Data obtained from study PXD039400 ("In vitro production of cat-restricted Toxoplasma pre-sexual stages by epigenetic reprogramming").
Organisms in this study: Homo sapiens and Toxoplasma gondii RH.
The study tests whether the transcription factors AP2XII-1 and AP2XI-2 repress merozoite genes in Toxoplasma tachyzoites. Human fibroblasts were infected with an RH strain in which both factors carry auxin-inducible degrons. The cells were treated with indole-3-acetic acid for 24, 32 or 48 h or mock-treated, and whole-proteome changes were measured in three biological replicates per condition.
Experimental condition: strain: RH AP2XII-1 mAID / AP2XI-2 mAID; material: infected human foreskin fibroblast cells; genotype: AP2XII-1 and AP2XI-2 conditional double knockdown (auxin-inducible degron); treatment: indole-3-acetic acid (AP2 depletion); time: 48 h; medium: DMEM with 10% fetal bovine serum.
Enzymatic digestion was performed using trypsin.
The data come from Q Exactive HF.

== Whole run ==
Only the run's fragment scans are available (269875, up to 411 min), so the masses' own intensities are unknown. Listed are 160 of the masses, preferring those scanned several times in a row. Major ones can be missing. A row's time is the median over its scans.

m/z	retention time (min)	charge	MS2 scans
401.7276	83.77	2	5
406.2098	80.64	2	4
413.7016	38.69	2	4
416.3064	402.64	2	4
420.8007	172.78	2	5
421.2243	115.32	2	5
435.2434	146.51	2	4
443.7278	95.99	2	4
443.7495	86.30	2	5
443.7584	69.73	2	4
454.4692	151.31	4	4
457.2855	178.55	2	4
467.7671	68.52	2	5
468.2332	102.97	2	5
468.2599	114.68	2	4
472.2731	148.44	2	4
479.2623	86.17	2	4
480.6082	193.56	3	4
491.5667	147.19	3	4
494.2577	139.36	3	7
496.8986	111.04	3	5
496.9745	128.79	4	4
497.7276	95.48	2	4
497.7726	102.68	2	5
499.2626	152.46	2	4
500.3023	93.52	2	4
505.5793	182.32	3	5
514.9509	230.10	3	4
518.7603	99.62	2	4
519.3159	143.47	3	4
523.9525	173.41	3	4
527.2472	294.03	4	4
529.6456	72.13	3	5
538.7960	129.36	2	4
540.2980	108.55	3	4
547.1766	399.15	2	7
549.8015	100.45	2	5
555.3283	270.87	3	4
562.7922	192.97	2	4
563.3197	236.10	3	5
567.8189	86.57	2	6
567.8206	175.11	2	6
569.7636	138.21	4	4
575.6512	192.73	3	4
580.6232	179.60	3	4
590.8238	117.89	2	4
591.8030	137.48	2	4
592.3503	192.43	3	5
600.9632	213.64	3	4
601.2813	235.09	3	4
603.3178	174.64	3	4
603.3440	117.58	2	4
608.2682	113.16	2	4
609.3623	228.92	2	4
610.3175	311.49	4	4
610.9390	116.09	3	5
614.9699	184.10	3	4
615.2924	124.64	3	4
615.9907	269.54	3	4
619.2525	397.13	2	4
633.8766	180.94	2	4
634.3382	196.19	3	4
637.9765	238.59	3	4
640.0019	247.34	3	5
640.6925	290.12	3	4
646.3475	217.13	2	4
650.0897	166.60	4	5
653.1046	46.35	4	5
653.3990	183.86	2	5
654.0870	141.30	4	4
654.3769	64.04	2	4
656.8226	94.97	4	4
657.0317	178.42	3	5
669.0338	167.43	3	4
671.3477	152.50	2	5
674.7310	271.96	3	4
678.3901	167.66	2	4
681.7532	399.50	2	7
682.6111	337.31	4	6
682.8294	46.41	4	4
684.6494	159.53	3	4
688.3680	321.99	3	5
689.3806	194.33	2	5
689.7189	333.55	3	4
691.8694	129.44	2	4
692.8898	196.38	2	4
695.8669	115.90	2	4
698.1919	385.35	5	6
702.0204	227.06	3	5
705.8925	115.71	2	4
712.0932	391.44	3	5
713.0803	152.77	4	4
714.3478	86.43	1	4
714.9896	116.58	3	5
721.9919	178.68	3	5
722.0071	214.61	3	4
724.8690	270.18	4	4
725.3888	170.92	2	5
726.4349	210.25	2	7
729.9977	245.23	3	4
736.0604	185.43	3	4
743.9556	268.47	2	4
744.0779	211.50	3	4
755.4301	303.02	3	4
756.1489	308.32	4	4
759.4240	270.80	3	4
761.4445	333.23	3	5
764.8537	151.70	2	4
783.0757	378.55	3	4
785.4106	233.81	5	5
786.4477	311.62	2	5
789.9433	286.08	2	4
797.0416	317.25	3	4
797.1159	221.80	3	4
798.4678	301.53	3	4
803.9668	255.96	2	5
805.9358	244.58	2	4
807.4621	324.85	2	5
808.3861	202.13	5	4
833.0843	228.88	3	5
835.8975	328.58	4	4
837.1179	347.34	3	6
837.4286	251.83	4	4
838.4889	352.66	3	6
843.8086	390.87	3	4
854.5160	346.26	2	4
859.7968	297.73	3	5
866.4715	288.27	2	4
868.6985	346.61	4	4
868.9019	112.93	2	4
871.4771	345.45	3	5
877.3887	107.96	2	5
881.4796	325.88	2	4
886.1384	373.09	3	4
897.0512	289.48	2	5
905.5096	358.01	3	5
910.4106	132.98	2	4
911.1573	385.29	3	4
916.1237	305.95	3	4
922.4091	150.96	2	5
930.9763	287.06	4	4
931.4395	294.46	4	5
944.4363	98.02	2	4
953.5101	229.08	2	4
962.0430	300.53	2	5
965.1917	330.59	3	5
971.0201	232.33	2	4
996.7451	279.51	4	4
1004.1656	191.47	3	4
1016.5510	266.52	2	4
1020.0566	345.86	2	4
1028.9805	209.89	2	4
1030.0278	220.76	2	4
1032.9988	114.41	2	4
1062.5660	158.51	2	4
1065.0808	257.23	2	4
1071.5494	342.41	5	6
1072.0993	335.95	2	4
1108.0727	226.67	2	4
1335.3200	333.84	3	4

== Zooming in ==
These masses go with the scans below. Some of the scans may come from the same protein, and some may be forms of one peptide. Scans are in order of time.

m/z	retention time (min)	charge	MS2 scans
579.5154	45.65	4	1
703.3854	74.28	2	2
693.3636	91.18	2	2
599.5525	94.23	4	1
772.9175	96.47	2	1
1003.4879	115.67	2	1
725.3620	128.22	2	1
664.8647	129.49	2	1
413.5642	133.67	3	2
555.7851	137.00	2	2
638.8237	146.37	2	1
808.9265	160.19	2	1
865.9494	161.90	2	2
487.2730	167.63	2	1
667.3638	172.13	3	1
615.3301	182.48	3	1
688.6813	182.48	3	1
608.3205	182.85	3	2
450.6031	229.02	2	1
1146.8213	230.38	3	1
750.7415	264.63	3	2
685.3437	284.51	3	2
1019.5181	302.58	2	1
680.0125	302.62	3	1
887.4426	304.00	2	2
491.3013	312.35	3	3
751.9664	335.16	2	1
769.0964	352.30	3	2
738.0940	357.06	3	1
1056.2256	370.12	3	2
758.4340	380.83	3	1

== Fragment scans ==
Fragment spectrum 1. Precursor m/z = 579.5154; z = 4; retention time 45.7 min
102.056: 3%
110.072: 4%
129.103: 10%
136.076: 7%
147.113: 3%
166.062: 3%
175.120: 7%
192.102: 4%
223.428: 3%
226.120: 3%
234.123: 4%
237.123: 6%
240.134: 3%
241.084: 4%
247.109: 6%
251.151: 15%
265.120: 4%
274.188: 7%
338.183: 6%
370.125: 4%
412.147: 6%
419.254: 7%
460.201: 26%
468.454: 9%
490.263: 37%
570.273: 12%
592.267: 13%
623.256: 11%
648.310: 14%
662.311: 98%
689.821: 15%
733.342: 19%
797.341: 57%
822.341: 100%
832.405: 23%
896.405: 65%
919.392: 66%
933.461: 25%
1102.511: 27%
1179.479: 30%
Best candidate: LHSVDGNRGETETPC(cam)GDSEVR
Assignment confidence: 90%
Competing matches: nothing close
Protein: Pyridoxal phosphate homeostasis protein (TGVEG_318720, V4Z2N2, Toxoplasma gondii)
Fragment annotation: E immonium (102.06); H immonium (110.07); y_1 (175.12); y_4-NH3^2 (237.12); b_2 (251.15); y_2 (274.19); b_3 (338.18); y_8^2 (460.20); y_4 (490.26); b_12^2 (648.31); y_6 (662.31); b_13-H2O^2 (689.82); y_7 (822.34); y_8 (919.39)

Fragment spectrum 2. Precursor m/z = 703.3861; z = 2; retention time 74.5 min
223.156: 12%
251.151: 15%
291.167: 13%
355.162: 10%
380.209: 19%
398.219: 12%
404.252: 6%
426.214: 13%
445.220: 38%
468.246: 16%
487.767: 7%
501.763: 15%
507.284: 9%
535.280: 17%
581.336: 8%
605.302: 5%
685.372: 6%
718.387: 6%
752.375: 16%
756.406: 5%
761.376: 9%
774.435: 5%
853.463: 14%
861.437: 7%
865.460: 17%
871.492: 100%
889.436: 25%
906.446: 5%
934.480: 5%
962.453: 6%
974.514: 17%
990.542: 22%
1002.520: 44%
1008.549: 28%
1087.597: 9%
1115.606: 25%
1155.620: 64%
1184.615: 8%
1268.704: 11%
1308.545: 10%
Best candidate: HLFHPEQLISGK
Assignment confidence: 99%
Competing matches: nothing close
Protein: Tubulin alpha chain (P10873, Toxoplasma gondii)
Fragment annotation: a_2 (223.16); b_2 (251.15); y_3 (291.17); int. PEQ (355.16); b_3-H2O (380.21); b_3 (398.22); y_4 (404.25); b_7^2 (445.22); int. PEQL (468.25); b_8^2 (501.76); a_4 (507.28); b_4 (535.28); b_6 (761.38); y_7 (774.44); a_7 (861.44); y_8 (871.49); b_7 (889.44); y_9-H2O (990.54); b_8 (1002.52); y_9 (1008.55); b_9 (1115.61); y_10 (1155.62); b_10-H2O (1184.62); y_11 (1268.70)

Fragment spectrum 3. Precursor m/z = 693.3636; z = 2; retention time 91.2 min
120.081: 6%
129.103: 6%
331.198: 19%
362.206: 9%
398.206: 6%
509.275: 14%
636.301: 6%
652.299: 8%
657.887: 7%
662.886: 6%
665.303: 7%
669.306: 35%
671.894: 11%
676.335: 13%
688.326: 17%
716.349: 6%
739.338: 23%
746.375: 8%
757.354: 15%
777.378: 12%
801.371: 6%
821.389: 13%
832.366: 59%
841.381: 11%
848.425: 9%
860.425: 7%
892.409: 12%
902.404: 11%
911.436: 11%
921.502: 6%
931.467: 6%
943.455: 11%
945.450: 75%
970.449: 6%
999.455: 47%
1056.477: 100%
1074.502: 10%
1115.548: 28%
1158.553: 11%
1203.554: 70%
Best candidate: VAFM(ox)NTYLVPSK
Assignment confidence: 60%
Competing matches: anything else 40%
Protein: Putative transmembrane protein (BN1205_063610, B9PWK6, Toxoplasma gondii), if the peptide is right
Fragment annotation: F immonium (120.08); y_1-H2O (129.10); y_3 (331.20); y_8 (921.50)
Further peaks fit a co-eluting peptide: SPFGPYSQDFSR/2 at m/z 694.32, with y_6 (739.34); y_7 (902.40); y_8 (999.46); y_9 (1056.48)

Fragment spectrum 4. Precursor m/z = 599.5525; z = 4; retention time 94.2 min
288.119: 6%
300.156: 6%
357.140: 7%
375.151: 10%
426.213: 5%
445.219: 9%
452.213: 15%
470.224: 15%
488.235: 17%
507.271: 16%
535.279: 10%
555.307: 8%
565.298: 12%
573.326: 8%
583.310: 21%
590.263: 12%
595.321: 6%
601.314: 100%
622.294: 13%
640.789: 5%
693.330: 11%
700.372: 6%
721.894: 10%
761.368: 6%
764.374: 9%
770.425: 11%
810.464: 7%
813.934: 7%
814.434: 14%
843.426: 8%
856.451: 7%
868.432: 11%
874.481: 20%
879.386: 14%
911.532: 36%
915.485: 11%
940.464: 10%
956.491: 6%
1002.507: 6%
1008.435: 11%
Relative to scan 2, the neutral mass is about 989.42 Da heavier. Recurring here: that scan's b_4, b_6, b_7^2 and b_8.
Best candidate: HLFHPEQLISGKEDAAN(deam)NFAR
Assignment confidence: 95%
Competing matches: nothing close
Protein: Tubulin alpha chain (P10873, Toxoplasma gondii)
Fragment annotation: b_7^2 (445.22); y_4 (507.27); b_4 (535.28); y_5 (622.29); y_12^2 (640.79); y_6 (693.33); b_6 (761.37); y_7 (764.37); b_15-NH3^2 (843.43); y_8 (879.39); b_8 (1002.51); y_9 (1008.44)

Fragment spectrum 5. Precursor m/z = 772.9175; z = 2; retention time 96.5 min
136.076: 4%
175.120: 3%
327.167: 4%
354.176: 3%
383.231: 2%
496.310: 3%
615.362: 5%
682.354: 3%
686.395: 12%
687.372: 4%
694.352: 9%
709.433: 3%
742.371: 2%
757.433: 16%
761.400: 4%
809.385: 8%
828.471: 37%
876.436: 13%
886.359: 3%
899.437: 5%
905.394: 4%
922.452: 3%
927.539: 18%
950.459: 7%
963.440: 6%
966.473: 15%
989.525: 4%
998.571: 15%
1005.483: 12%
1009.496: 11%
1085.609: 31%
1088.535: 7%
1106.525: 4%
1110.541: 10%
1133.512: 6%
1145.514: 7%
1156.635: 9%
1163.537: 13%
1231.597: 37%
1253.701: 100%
Best candidate: YQPASAVAAAALAGQR
Assignment confidence: 99%
Competing matches: nothing close
Protein: Pyridoxal phosphate homeostasis protein (TGVEG_318720, V4Z2N2, Toxoplasma gondii)
Fragment annotation: Y immonium (136.08); y_1 (175.12); int. PASA (327.17); y_6 (615.36); y_7 (686.40); y_8 (757.43); y_9 (828.47); y_10 (927.54); y_11 (998.57); y_12 (1085.61); y_13 (1156.64); y_14 (1253.70)

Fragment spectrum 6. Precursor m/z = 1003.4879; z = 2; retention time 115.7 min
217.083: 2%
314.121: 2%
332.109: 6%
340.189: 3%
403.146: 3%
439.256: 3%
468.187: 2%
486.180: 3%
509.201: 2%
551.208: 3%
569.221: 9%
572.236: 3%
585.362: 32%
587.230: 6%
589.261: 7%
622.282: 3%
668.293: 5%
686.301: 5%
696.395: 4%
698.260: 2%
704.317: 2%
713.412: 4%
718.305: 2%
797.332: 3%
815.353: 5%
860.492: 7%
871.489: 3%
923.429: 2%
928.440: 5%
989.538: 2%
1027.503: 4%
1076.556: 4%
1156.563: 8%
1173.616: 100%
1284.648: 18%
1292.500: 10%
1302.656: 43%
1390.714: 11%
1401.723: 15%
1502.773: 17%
Best candidate: SEDATTVEPSEFQPELVK
Assignment confidence: 99%
Competing matches: nothing close
Protein: TRM112-like protein (BN1205_017810, B9Q608, Toxoplasma gondii)
Fragment annotation: b_2 (217.08); b_3 (332.11); int. PEL (340.19); b_4 (403.15); int. PELV (439.26); b_5-H2O (486.18); y_5 (585.36); b_6-H2O (587.23); int. PSEFQ (589.26); b_7-H2O (686.30); y_6-NH3 (696.40); b_7 (704.32); y_6 (713.41); b_8-H2O (815.35); y_7 (860.49); y_8 (989.54); y_9 (1076.56); y_10 (1173.62); y_11-H2O (1284.65); y_11 (1302.66); y_12 (1401.72); y_13 (1502.77)

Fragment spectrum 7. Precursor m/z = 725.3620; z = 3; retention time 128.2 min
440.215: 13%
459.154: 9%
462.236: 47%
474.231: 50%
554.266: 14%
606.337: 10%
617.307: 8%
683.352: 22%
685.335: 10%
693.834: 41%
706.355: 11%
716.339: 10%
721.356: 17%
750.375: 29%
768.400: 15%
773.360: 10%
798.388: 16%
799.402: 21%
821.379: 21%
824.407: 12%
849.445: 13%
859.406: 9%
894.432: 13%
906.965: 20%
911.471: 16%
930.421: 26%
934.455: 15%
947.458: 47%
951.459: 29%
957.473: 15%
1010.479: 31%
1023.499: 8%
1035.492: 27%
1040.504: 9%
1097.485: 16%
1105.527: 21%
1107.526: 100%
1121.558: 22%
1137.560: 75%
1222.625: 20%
Best candidate: QMTDVVLPNIDPEDSTSRR at M+1
Assignment confidence: 90%
Competing matches: nothing close
Protein: Putative transmembrane protein (BN1205_063610, B9PWK6, Toxoplasma gondii)
Fragment annotation: int. PNID (440.22); b_4-NH3 (459.15); y_8^2 (474.23); y_5 (606.34); y_12^2 (693.83); y_6 (721.36); y_13^2 (750.38); y_15^2 (849.45); y_16^2 (906.97); y_8-NH3 (930.42); y_8 (947.46); y_17^2 (957.47)

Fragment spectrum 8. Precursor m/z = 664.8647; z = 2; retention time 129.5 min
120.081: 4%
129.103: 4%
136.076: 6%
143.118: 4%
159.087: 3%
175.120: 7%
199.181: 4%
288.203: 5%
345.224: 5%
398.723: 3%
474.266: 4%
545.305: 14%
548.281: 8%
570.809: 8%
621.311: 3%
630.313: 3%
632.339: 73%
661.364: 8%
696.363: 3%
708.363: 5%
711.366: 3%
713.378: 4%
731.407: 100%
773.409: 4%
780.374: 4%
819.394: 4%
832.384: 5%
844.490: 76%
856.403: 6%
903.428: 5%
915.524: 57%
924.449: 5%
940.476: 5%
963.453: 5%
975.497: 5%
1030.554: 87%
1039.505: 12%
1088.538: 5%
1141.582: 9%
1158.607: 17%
Best candidate: GLQDALVSAELGR
Assignment confidence: 99%
Competing matches: nothing close
Protein: Uncharacterized protein (TGVEG_214430, V5B615, Toxoplasma gondii)
Fragment annotation: a_2 (143.12); y_1 (175.12); y_3 (345.22); y_4 (474.27); y_5 (545.31); y_11-H2O^2 (570.81); y_6 (632.34); y_7 (731.41); y_8 (844.49); y_9 (915.52); y_10 (1030.55); y_11-NH3 (1141.58); y_11 (1158.61)

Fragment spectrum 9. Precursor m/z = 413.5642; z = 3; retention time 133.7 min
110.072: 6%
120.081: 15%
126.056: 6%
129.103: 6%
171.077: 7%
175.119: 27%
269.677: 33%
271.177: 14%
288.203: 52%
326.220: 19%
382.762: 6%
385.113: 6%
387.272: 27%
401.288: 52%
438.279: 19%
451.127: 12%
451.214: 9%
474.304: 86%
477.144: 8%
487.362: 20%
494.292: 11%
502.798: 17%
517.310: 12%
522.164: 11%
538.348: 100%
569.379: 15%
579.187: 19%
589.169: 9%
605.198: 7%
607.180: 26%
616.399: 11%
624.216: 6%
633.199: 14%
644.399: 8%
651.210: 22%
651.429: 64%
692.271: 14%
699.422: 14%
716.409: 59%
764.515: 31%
Best candidate: ESEELLHLLR
Assignment confidence: 99%
Competing matches: nothing close
Protein: C2H2-type domain-containing protein (BN1205_072863, V4ZI16, Toxoplasma gondii)
Fragment annotation: H immonium (110.07); y_1 (175.12); y_4^2 (269.68); y_2-NH3 (271.18); y_2 (288.20); y_5^2 (326.22); y_6^2 (382.76); y_3 (401.29); y_7-H2O^2 (438.28); y_8-H2O^2 (502.80); y_4 (538.35); y_5 (651.43); y_6 (764.52)

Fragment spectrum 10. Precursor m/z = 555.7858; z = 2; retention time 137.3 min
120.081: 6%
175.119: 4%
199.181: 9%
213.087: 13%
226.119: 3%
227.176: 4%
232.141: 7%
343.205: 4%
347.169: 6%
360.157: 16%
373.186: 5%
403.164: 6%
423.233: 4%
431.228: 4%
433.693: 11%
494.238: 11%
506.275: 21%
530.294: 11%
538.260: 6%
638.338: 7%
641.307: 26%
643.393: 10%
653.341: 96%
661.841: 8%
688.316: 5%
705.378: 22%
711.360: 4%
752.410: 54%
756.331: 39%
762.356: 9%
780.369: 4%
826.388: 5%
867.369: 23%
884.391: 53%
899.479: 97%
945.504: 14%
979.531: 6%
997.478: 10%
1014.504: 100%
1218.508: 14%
Best candidate: LIDFLSC(cam)SR
Assignment confidence: 50%
Competing matches: anything else 50%
Protein: Putative transmembrane protein (BN1205_036150, B9QQU3, Toxoplasma gondii), if the peptide is right
Fragment annotation: F immonium (120.08); y_1 (175.12); a_2 (199.18); b_2 (227.18); y_7-H2O^2 (433.69); y_7-NH3 (867.37); y_7 (884.39); y_8 (997.48)

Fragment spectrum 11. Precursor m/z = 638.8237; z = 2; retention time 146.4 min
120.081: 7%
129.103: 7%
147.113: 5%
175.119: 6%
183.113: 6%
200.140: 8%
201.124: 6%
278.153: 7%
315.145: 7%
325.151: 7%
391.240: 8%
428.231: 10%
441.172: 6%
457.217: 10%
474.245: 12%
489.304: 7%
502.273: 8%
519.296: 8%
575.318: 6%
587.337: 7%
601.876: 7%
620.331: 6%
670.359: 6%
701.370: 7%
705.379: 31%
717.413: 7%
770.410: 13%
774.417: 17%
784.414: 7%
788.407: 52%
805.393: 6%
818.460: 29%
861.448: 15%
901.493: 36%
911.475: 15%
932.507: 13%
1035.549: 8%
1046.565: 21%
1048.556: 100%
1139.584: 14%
Best candidate: ETNNLWQIMK
Assignment confidence: 99%
Competing matches: nothing close
Protein: Putative transmembrane protein (BN1205_063610, B9PWK6, Toxoplasma gondii)
Fragment annotation: y_1-H2O (129.10); y_1 (147.11); y_2 (278.15); y_3 (391.24); int. LWQ (428.23); b_4-H2O (441.17); y_4-NH3 (502.27); y_4 (519.30); y_5 (705.38); y_6 (818.46); y_7 (932.51); y_8 (1046.57)

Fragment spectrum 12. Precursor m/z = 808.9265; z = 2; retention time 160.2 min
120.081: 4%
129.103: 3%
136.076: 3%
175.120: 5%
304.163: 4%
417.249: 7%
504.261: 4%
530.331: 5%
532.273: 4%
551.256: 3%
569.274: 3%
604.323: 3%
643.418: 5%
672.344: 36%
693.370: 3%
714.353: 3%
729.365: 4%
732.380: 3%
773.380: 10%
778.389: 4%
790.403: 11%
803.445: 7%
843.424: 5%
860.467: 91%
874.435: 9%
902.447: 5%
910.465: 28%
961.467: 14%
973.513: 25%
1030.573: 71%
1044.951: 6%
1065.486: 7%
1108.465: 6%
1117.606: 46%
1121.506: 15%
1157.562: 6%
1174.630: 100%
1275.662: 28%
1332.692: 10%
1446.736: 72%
Best candidate: AVGGGTGSGLGC(cam)LLLER
Assignment confidence: 99%
Competing matches: nothing close
Protein: Tubulin alpha chain (P10873, Toxoplasma gondii)
Fragment annotation: y_1 (175.12); y_2 (304.16); y_3 (417.25); y_4 (530.33); b_8-H2O (569.27); y_5 (643.42); y_6 (803.45); y_7 (860.47); y_9 (1030.57); y_10 (1117.61); y_11 (1174.63); y_12 (1275.66); y_13 (1332.69); y_15 (1446.74)

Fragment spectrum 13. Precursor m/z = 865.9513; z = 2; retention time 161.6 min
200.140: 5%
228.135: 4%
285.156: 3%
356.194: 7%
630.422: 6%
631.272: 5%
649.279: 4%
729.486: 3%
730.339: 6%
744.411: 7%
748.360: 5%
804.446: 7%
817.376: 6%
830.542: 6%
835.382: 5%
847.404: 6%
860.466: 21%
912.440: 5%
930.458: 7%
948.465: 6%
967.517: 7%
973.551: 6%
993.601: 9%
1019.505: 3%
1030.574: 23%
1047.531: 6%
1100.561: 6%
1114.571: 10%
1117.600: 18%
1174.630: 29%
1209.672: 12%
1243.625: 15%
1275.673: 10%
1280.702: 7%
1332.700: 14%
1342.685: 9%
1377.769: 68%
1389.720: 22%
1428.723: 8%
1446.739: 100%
Compared with scan 12, the neutral mass is about 114.05 Da heavier. Recurring here: that scan's y_7, y_9, y_10, y_11, y_12, y_13 and y_15.
Best candidate: NAVGGGTGSGLGC(cam)LLLER
Assignment confidence: 99%
Competing matches: nothing close
Protein: Tubulin alpha chain (P10873, Toxoplasma gondii)
Fragment annotation: int. AVG (228.14); b_3 (285.16); y_7 (860.47); y_8 (973.55); y_9 (1030.57); y_10 (1117.60); y_11 (1174.63); y_12 (1275.67); y_13 (1332.70); y_14 (1389.72); y_15-H2O (1428.72); y_15 (1446.74)

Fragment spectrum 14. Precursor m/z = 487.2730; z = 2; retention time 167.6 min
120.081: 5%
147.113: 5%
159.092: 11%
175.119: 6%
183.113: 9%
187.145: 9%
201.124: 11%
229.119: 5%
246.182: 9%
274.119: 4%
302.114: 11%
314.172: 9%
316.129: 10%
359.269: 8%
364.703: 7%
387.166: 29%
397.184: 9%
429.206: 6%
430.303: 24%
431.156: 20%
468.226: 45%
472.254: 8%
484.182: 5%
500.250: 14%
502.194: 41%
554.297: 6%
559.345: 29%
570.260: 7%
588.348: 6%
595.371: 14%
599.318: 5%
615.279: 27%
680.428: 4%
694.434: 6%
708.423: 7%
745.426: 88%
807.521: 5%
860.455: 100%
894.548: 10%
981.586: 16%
Best candidate: LDWEALVK
Assignment confidence: 99%
Competing matches: nothing close
Protein: TRM112-like protein (BN1205_017810, B9Q608, Toxoplasma gondii)
Fragment annotation: y_1 (147.11); W immonium (159.09); a_2 (201.12); b_2 (229.12); y_2 (246.18); int. DW-CO (274.12); int. DW (302.11); int. EAL (314.17); int. WE (316.13); y_3 (359.27); y_6-NH3^2 (364.70); int. WEA (387.17); b_3-H2O (397.18); y_4 (430.30); int. DWE (431.16); int. WEAL (500.25); int. DWEA (502.19); y_5 (559.35); b_5 (615.28); y_6 (745.43); y_7 (860.46)

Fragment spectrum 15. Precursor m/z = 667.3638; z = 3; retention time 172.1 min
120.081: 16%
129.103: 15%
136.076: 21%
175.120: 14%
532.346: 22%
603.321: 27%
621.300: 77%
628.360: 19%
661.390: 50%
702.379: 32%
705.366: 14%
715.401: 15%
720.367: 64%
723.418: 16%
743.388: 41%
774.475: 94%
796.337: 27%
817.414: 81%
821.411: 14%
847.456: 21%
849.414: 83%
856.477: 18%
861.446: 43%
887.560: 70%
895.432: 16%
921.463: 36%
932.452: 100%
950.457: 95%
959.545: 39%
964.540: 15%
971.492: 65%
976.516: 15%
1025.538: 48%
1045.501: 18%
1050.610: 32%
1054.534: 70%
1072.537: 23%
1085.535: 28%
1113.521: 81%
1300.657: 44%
Best candidate: RFTTDVETYIIESGLKK
Assignment confidence: 99%
Competing matches: nothing close
Protein: Putative transmembrane protein (BN1205_063610, B9PWK6, Toxoplasma gondii)
Fragment annotation: F immonium (120.08); y_1-H2O (129.10); Y immonium (136.08); y_5 (532.35); b_5 (621.30); y_6 (661.39); b_6 (720.37); y_7 (774.48); a_7 (821.41); b_7 (849.41); y_8 (887.56); b_8-H2O (932.45); b_8 (950.46); y_9 (1050.61); b_9 (1113.52)

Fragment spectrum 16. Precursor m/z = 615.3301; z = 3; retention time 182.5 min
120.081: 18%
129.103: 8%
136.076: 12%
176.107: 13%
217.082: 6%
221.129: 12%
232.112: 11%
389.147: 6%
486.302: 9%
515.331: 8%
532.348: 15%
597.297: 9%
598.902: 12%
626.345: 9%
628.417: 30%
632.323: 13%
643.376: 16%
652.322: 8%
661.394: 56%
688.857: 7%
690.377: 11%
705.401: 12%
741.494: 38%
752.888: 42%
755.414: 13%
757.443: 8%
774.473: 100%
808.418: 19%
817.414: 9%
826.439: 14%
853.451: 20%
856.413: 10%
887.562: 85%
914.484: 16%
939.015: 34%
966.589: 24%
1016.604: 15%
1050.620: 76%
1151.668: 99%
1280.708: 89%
Against scan 15, the neutral mass is about 156.10 Da lighter. The peaks in common include scan 15's y_5, y_6, y_7, y_8 and y_9.
Best candidate: FTTDVETYIIESGLKK
Assignment confidence: 90%
Competing matches: nothing close
Protein: Putative transmembrane protein (BN1205_063610, B9PWK6, Toxoplasma gondii)
Fragment annotation: F immonium (120.08); y_1-H2O (129.10); Y immonium (136.08); int. TD (217.08); a_2 (221.13); y_5 (532.35); y_6-H2O (643.38); y_6 (661.39); y_7-NH3 (757.44); y_7 (774.47); y_8 (887.56); y_9 (1050.62); y_10 (1151.67); y_11 (1280.71)

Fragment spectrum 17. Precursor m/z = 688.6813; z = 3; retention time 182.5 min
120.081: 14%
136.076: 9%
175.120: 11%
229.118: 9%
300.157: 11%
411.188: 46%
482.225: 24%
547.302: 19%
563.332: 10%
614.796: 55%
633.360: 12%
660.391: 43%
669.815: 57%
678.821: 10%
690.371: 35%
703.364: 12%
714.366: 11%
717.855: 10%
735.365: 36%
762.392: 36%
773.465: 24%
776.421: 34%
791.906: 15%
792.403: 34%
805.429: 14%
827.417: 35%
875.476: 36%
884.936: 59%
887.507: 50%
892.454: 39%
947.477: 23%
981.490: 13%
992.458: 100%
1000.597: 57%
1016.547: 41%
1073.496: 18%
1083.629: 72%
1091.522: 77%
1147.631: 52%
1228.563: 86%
Best candidate: (pyro)-QALDALLQHVDDEKEQTK
Assignment confidence: 99%
Competing matches: nothing close
Protein: Putative transmembrane protein (BN1205_063610, B9PWK6, Toxoplasma gondii)
Fragment annotation: int. LD (229.12); int. ALD (300.16); b_4 (411.19); b_5 (482.23); y_10^2 (614.80); y_5 (633.36); y_11-H2O^2 (669.82); y_11^2 (678.82); b_7-H2O (690.37); y_12^2 (735.37); y_6 (762.39); y_13^2 (791.91); y_14^2 (827.42); y_15^2 (884.94); y_8 (992.46); y_9-H2O (1073.50); y_9 (1091.52); y_10 (1228.56)

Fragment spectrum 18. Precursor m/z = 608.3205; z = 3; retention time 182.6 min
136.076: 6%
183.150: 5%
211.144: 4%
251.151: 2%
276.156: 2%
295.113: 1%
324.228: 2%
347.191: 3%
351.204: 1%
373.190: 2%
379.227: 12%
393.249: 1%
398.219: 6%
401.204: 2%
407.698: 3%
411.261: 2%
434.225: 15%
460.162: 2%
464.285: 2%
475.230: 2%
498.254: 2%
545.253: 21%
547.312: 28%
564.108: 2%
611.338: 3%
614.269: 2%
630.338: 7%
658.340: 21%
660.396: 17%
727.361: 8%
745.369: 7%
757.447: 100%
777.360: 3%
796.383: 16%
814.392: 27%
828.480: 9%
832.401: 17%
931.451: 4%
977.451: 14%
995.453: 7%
Best candidate: IHFM(ox)LSSYAPIISAEK
Assignment confidence: 99%
Competing matches: nothing close
Protein: Tubulin alpha chain (P10873, Toxoplasma gondii)
Fragment annotation: Y immonium (136.08); int. PI-CO (183.15); int. PI (211.14); b_2 (251.15); y_2 (276.16); int. FM(ox) (295.11); int. PII (324.23); y_3 (347.19); b_6^2 (373.19); y_7^2 (379.23); b_3 (398.22); int. ISAE (401.20); b_7-H2O^2 (407.70); int. PIIS (411.26); y_4 (434.23); b_4 (545.25); y_5 (547.31); int. PIISAE (611.34); b_5 (658.34); y_6 (660.40); b_6-H2O (727.36); b_6 (745.37); y_7 (757.45); b_7-H2O (814.39); y_8 (828.48); b_7 (832.40); b_8-H2O (977.45)

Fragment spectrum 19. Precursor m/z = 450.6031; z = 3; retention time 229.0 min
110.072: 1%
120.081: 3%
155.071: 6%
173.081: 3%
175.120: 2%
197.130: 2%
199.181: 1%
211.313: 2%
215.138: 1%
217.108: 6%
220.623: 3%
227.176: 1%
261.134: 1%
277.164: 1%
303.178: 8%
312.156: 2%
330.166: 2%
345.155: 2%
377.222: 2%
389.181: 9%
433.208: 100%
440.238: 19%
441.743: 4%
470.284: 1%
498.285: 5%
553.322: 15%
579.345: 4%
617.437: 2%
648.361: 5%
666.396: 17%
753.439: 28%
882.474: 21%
Best candidate: QLLLESLLHAGR
Assignment confidence: 99%
Competing matches: nothing close
Protein: C2H2-type domain-containing protein (BN1205_072863, V4ZI16, Toxoplasma gondii)
Fragment annotation: H immonium (110.07); y_1 (175.12); int. LL-CO (199.18); y_4^2 (220.62); int. LL (227.18); y_5^2 (277.16); y_3 (303.18); int. LES-H2O (312.16); int. LES (330.17); y_7^2 (377.22); y_4 (440.24); y_8^2 (441.74); y_9^2 (498.29); y_5 (553.32); b_5-H2O (579.35); y_6 (666.40); y_7 (753.44); y_8 (882.47)

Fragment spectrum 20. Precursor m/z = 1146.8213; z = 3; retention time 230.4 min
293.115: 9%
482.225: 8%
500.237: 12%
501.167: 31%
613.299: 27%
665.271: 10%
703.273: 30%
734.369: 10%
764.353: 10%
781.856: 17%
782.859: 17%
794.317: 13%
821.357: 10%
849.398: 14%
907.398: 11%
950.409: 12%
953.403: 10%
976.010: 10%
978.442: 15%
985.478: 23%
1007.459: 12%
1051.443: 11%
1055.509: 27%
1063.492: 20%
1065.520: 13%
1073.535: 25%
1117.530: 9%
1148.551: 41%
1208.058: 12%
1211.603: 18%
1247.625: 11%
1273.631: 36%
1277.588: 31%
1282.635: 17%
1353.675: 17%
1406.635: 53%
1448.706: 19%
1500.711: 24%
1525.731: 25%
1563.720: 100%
Best candidate: EDLAALEKDYEEVGIETAEGEGEEEGYGDEY
Assignment confidence: 60%
Competing matches: anything else 40%
Protein: Tubulin alpha chain (P10873, Toxoplasma gondii), if the peptide is right
Fragment annotation: y_2-H2O (293.12); b_5-H2O (482.23); b_5 (500.24); b_14^2 (781.86); b_9 (985.48); b_10 (1148.55); b_11 (1277.59); b_12 (1406.64)

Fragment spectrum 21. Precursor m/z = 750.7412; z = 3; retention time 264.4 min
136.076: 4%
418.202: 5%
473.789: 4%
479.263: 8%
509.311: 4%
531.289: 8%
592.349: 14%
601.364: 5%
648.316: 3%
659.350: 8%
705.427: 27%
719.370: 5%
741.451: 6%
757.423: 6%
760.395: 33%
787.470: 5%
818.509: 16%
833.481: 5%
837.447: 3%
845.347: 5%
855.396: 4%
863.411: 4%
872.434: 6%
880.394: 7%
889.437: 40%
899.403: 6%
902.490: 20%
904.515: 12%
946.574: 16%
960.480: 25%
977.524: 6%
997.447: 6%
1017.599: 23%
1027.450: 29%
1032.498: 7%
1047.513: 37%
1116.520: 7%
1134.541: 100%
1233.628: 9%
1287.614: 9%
Best candidate: LDHLLLLQAVSSAETQLNER
Assignment confidence: 99%
Competing matches: nothing close
Protein: Putative transmembrane protein (BN1205_063610, B9PWK6, Toxoplasma gondii)
Fragment annotation: y_3 (418.20); b_8^2 (473.79); b_4 (479.26); b_9^2 (509.31); y_4 (531.29); b_5 (592.35); y_5 (659.35); b_6 (705.43); y_6 (760.40); b_7 (818.51); y_7 (889.44); b_8 (946.57); y_8 (960.48); b_9 (1017.60); y_9 (1047.51); y_10-H2O (1116.52); y_10 (1134.54); y_11 (1233.63); y_12-NH3 (1287.61)

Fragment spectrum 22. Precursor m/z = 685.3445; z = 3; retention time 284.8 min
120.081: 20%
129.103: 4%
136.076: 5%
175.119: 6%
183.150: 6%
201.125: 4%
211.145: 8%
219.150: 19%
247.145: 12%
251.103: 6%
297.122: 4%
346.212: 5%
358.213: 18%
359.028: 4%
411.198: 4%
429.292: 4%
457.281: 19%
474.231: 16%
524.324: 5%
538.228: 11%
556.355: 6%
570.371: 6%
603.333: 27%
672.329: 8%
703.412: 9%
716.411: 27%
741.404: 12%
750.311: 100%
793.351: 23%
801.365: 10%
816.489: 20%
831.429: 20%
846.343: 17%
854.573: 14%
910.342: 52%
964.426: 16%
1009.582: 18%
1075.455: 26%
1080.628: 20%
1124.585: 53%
Best candidate: FVLPIFVVTQC(cam)PDSM(ox)ER
Assignment confidence: 99%
Competing matches: nothing close
Protein: Putative transmembrane protein (BN1205_063610, B9PWK6, Toxoplasma gondii)
Fragment annotation: F immonium (120.08); y_1 (175.12); int. LP-CO (183.15); int. VT (201.13); int. LP (211.15); a_2 (219.15); b_2 (247.15); int. FVV (346.21); int. PIF (358.21); b_4 (457.28); y_4-CH4SO (474.23); y_4 (538.23); b_5 (570.37); y_6 (750.31); y_7-CH4SO (846.34); y_7 (910.34); y_9-CH4SO (1075.46)

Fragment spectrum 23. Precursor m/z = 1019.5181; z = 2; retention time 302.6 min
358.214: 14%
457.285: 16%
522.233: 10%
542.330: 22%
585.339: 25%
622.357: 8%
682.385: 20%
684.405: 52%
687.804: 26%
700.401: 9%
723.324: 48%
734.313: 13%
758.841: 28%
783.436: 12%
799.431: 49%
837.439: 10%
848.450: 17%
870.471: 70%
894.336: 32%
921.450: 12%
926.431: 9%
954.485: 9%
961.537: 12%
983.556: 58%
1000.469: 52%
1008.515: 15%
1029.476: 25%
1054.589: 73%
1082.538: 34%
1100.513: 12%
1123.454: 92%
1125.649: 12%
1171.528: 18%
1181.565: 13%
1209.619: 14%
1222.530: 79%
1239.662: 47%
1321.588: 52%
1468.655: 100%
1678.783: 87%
Against scan 22, the neutral mass is about 15.99 Da lighter. Recurring here: that scan's b_4. Moved by the same mass: that scan's y_4 to 522.23, y_6 to 734.31, y_7 to 894.34.
Best candidate: FVLPIFVVTQC(cam)PDSMER
Assignment confidence: 99%
Competing matches: nothing close
Protein: Putative transmembrane protein (BN1205_063610, B9PWK6, Toxoplasma gondii)
Fragment annotation: int. PIF (358.21); b_4 (457.29); y_4 (522.23); y_6 (734.31); y_7 (894.34); y_9 (1123.45); y_10 (1222.53); y_11 (1321.59); y_12 (1468.66); y_14 (1678.78)

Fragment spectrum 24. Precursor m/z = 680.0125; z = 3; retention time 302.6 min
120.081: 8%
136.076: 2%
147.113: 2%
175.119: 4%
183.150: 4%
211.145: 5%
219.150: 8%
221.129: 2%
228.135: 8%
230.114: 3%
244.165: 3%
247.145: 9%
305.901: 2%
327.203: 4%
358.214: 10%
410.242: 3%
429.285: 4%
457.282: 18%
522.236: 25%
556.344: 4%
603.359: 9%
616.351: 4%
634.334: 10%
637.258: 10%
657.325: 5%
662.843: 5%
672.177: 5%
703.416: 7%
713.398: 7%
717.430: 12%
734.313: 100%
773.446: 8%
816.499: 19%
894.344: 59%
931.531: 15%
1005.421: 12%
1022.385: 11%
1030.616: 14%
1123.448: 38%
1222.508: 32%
Same neutral mass as scan 23, in a different charge state and at about the same time. Shared peaks include scan 23's b_4, y_4, y_6, y_7, y_9 and y_10.
Best candidate: FVLPIFVVTQC(cam)PDSMER
Assignment confidence: 99%
Competing matches: nothing close
Protein: Putative transmembrane protein (BN1205_063610, B9PWK6, Toxoplasma gondii)
Fragment annotation: F immonium (120.08); y_1 (175.12); int. LP-CO (183.15); int. LP (211.15); a_2 (219.15); int. TQ (230.11); b_2 (247.15); int. PIF (358.21); a_4 (429.29); b_4 (457.28); y_4 (522.24); y_5 (637.26); b_6 (717.43); y_6 (734.31); b_7 (816.50); y_7 (894.34); y_8 (1022.39); y_9 (1123.45); y_10 (1222.51)

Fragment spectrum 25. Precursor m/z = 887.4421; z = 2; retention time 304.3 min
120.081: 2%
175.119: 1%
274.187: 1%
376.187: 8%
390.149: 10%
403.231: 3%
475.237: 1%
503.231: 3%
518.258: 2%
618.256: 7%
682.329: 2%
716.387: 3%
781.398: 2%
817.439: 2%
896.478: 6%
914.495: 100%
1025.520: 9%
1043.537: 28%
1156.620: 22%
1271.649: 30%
Best candidate: C(pyrocam)VFLDLEPTVVDEVR
Assignment confidence: 70%
Competing matches: anything else 30%
Protein: Tubulin alpha chain (P10873, Toxoplasma gondii), if the peptide is right
Fragment annotation: F immonium (120.08); y_1 (175.12); y_2 (274.19); int. FLD (376.19); b_3 (390.15); y_3 (403.23); a_4 (475.24); b_4 (503.23); y_4 (518.26); b_5 (618.26); y_6 (716.39); y_7 (817.44); y_8-H2O (896.48); y_8 (914.50); y_9-H2O (1025.52); y_9 (1043.54); y_10 (1156.62); y_11 (1271.65)

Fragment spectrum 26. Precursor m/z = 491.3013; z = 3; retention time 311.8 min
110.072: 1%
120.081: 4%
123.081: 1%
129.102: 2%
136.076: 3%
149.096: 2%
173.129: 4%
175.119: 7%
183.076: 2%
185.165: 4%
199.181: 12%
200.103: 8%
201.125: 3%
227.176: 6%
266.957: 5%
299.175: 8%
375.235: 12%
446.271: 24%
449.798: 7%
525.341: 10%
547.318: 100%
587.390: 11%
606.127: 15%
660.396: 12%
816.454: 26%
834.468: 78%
Best candidate: LIAQVISSLTASLR
Assignment confidence: 99%
Competing matches: nothing close
Protein: Tubulin alpha chain (P10873, Toxoplasma gondii)
Fragment annotation: int. IS-CO (173.13); y_1 (175.12); a_2 (199.18); int. AQ (200.10); int. IS (201.13); b_2 (227.18); y_3 (375.24); y_4 (446.27); b_5 (525.34); y_5 (547.32); y_6 (660.40); y_8-H2O (816.45); y_8 (834.47)

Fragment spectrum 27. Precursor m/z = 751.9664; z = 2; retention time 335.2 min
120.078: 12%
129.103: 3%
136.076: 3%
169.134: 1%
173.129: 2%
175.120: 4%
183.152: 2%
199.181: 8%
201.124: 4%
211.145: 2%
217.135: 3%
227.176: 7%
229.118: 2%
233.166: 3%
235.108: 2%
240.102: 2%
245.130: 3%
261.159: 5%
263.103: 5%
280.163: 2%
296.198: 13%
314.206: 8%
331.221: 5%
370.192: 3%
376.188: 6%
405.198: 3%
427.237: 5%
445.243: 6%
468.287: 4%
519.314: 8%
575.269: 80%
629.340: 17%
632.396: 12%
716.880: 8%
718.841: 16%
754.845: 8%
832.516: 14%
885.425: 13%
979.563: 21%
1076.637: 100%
Best candidate: LLSLPFSIISLTAK
Assignment confidence: 99%
Competing matches: nothing close
Protein: Putative transmembrane protein (BN1205_084970, A0A0F7V5Q7, Toxoplasma gondii)
Fragment annotation: y_1-H2O (129.10); a_2 (199.18); y_2-NH3 (201.12); int. LP (211.15); int. PF-CO (217.14); b_2 (227.18); int. FS (235.11); int. PF (245.13); b_3-H2O (296.20); b_3 (314.21); int. SLPF (445.24); y_5 (519.31); y_6 (632.40); y_8 (832.52); y_10 (1076.64)

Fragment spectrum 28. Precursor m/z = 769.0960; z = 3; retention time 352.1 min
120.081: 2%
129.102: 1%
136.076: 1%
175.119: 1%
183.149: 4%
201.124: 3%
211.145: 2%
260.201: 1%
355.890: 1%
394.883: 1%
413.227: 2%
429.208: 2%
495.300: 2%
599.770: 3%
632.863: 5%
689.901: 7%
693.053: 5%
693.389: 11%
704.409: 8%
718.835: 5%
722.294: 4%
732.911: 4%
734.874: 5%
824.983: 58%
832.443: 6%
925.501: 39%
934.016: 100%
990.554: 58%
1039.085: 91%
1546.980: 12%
Best candidate: DIPIW(diox)GTLIQYIRPVFVSR
Assignment confidence: 40%
Competing matches: anything else 60%
Protein: Lysophosphatidylcholine acyltransferase 1 (LPCAT1, Q8NF37, Homo sapiens), if the peptide is right
Fragment annotation: F immonium (120.08); Y immonium (136.08); y_1 (175.12); int. IP-CO (183.15); a_2 (201.12); int. IP (211.15); y_10^2 (632.86); y_6 (704.41); y_14^2 (824.98); y_15-NH3^2 (925.50); y_15^2 (934.02); y_16^2 (990.55); y_17^2 (1039.09)

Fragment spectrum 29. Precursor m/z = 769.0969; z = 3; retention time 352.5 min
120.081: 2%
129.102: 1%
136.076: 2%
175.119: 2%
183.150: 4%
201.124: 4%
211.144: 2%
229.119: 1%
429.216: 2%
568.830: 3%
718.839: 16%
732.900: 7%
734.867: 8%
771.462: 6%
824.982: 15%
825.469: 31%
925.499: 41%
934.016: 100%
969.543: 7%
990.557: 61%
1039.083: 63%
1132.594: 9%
Best candidate: DIPIW(diox)GTLIQYIRPVFVSR
Assignment confidence: 40%
Competing matches: anything else 60%
Protein: Lysophosphatidylcholine acyltransferase 1 (LPCAT1, Q8NF37, Homo sapiens), if the peptide is right
Fragment annotation: F immonium (120.08); Y immonium (136.08); y_1 (175.12); int. IP-CO (183.15); a_2 (201.12); int. IP (211.14); b_2 (229.12); int. PIW(diox) (429.22); y_9^2 (568.83); y_14^2 (824.98); y_15-NH3^2 (925.50); y_15^2 (934.02); y_16^2 (990.56); y_17^2 (1039.08)

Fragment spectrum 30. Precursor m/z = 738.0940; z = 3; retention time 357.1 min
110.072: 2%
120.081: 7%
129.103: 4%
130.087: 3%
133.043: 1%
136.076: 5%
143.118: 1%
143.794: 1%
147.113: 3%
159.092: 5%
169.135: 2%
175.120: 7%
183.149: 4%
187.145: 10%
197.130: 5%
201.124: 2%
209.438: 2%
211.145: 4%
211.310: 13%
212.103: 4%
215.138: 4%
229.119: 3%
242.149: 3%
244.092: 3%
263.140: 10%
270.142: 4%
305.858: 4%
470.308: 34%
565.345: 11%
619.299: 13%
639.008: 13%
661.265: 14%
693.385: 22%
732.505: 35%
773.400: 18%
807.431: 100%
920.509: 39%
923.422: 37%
Best candidate: VPASPLGGQLADSSSLIFVILK
Assignment confidence: 90%
Competing matches: nothing close
Protein: Uncharacterized protein (TGVEG_214430, V5B615, Toxoplasma gondii)
Fragment annotation: F immonium (120.08); y_1-H2O (129.10); y_1-NH3 (130.09); y_1 (147.11); a_2 (169.14); int. PL-CO (183.15); y_3^2 (187.15); b_2 (197.13); int. SL (201.12); int. PL (211.15); int. QL (242.15); b_6 (565.35); y_6 (732.51); b_9 (807.43); b_10 (920.51)

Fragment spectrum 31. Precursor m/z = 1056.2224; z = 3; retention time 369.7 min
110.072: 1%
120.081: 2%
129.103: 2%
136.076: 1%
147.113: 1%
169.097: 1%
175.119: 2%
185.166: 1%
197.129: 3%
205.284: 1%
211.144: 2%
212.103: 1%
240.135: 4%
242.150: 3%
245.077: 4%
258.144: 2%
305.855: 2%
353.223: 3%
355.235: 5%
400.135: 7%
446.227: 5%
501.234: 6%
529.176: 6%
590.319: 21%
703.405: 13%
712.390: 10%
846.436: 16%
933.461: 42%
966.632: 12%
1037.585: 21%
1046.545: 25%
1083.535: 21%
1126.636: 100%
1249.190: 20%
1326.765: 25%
Best candidate: QILLEDLEEAGASGVEDASLAPAALLSQVEK
Assignment confidence: 90%
Competing matches: nothing close
Protein: Uncharacterized protein (TGVEG_214430, V5B615, Toxoplasma gondii)
Fragment annotation: y_1-H2O (129.10); y_1 (147.11); int. AP (169.10); int. APA (240.14); b_2 (242.15); int. ED (245.08); y_2-H2O (258.14); b_3 (355.24); y_5 (590.32); y_6 (703.41); b_6 (712.39); y_13 (1326.77)

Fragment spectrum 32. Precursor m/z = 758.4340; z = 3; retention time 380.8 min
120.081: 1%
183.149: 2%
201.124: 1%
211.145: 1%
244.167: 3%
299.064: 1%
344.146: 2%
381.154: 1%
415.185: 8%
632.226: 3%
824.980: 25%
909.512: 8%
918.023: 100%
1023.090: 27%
Best candidate: DIPIWGTLIQYIRPVFVSR
Assignment confidence: 60%
Competing matches: anything else 40%
Protein: Lysophosphatidylcholine acyltransferase 1 (LPCAT1, Q8NF37, Homo sapiens), if the peptide is right
Fragment annotation: F immonium (120.08); int. IP-CO (183.15); a_2 (201.12); int. IP (211.15); y_14^2 (824.98); y_15-NH3^2 (909.51); y_15^2 (918.02); y_17^2 (1023.09)

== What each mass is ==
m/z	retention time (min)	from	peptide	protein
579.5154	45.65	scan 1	LHSVDGNRGETETPC(cam)GDSEVR	Pyridoxal phosphate homeostasis protein (V4Z2N2)
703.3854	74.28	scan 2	HLFHPEQLISGK	Tubulin alpha chain (P10873)
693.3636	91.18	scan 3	VAFM(ox)NTYLVPSK (uncertain)	Putative transmembrane protein (B9PWK6), if the peptide is right
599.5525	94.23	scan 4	HLFHPEQLISGKEDAAN(deam)NFAR	Tubulin alpha chain (P10873)
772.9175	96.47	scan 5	YQPASAVAAAALAGQR	Pyridoxal phosphate homeostasis protein (V4Z2N2)
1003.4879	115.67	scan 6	SEDATTVEPSEFQPELVK	TRM112-like protein (B9Q608)
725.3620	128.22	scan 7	QMTDVVLPNIDPEDSTSRR at M+1	Putative transmembrane protein (B9PWK6)
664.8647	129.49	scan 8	GLQDALVSAELGR	Uncharacterized protein (V5B615)
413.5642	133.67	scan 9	ESEELLHLLR	C2H2-type domain-containing protein (V4ZI16)
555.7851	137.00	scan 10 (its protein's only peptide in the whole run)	LIDFLSC(cam)SR (only a guess)	Putative transmembrane protein (B9QQU3), if the peptide is right (rests on one peptide)
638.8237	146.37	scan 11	ETNNLWQIMK	Putative transmembrane protein (B9PWK6)
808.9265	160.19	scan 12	AVGGGTGSGLGC(cam)LLLER	Tubulin alpha chain (P10873)
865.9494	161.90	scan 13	NAVGGGTGSGLGC(cam)LLLER	Tubulin alpha chain (P10873)
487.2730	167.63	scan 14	LDWEALVK	TRM112-like protein (B9Q608)
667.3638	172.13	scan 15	RFTTDVETYIIESGLKK	Putative transmembrane protein (B9PWK6)
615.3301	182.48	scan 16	FTTDVETYIIESGLKK	Putative transmembrane protein (B9PWK6)
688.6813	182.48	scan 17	(pyro)-QALDALLQHVDDEKEQTK	Putative transmembrane protein (B9PWK6)
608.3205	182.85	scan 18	IHFM(ox)LSSYAPIISAEK	Tubulin alpha chain (P10873)
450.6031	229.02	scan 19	QLLLESLLHAGR	C2H2-type domain-containing protein (V4ZI16)
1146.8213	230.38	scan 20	EDLAALEKDYEEVGIETAEGEGEEEGYGDEY (uncertain)	Tubulin alpha chain (P10873), if the peptide is right
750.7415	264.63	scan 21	LDHLLLLQAVSSAETQLNER	Putative transmembrane protein (B9PWK6)
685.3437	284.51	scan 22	FVLPIFVVTQC(cam)PDSM(ox)ER	Putative transmembrane protein (B9PWK6)
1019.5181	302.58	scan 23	FVLPIFVVTQC(cam)PDSMER	Putative transmembrane protein (B9PWK6)
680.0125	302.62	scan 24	FVLPIFVVTQC(cam)PDSMER	Putative transmembrane protein (B9PWK6)
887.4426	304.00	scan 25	C(pyrocam)VFLDLEPTVVDEVR (uncertain)	Tubulin alpha chain (P10873), if the peptide is right
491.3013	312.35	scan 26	LIAQVISSLTASLR	Tubulin alpha chain (P10873)
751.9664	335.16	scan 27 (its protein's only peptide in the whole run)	LLSLPFSIISLTAK	Putative transmembrane protein (A0A0F7V5Q7) (rests on one peptide)
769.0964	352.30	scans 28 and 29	DIPIW(diox)GTLIQYIRPVFVSR (only a guess)	LPCAT1, if the peptide is right
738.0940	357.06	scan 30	VPASPLGGQLADSSSLIFVILK	Uncharacterized protein (V5B615)
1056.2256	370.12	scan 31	QILLEDLEEAGASGVEDASLAPAALLSQVEK	Uncharacterized protein (V5B615)
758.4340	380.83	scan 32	DIPIWGTLIQYIRPVFVSR (uncertain)	LPCAT1, if the peptide is right

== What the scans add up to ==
- Scans 1 and 5: 2 peptides of Pyridoxal phosphate homeostasis protein (TGVEG_318720, V4Z2N2, Toxoplasma gondii). These scans cover residues 277-292 and 387-407 of its 549 residues.
- Scans 2, 4, 12, 13, 18 and 26: 6 peptides of Tubulin alpha chain (P10873, Toxoplasma gondii). These scans cover residues 85-105, 139-156, 230-243 and 265-280 of its 453 residues. Scans 20 and 25 may belong here too.
- Scans 6 and 14: 2 peptides of TRM112-like protein (BN1205_017810, B9Q608, Toxoplasma gondii). These scans cover residues 30-47 and 53-60 of its 126 residues.
- Scans 7, 11, 15, 16, 17, 21, 22, 23 and 24: 7 peptides of Putative transmembrane protein (BN1205_063610, B9PWK6, Toxoplasma gondii). These scans cover residues 169-185, 209-226, 271-290, 325-341, 480-489 and 644-662 of its 683 residues. Scan 3 may belong here too.
- Scans 8, 30 and 31: 3 peptides of Uncharacterized protein (TGVEG_214430, V5B615, Toxoplasma gondii). These scans cover residues 190-202, 278-308 and 417-438 of its 515 residues.
- Scans 9 and 19: 2 peptides of C2H2-type domain-containing protein (BN1205_072863, V4ZI16, Toxoplasma gondii). These scans cover residues 242-253 and 1102-1111 of its 1216 residues.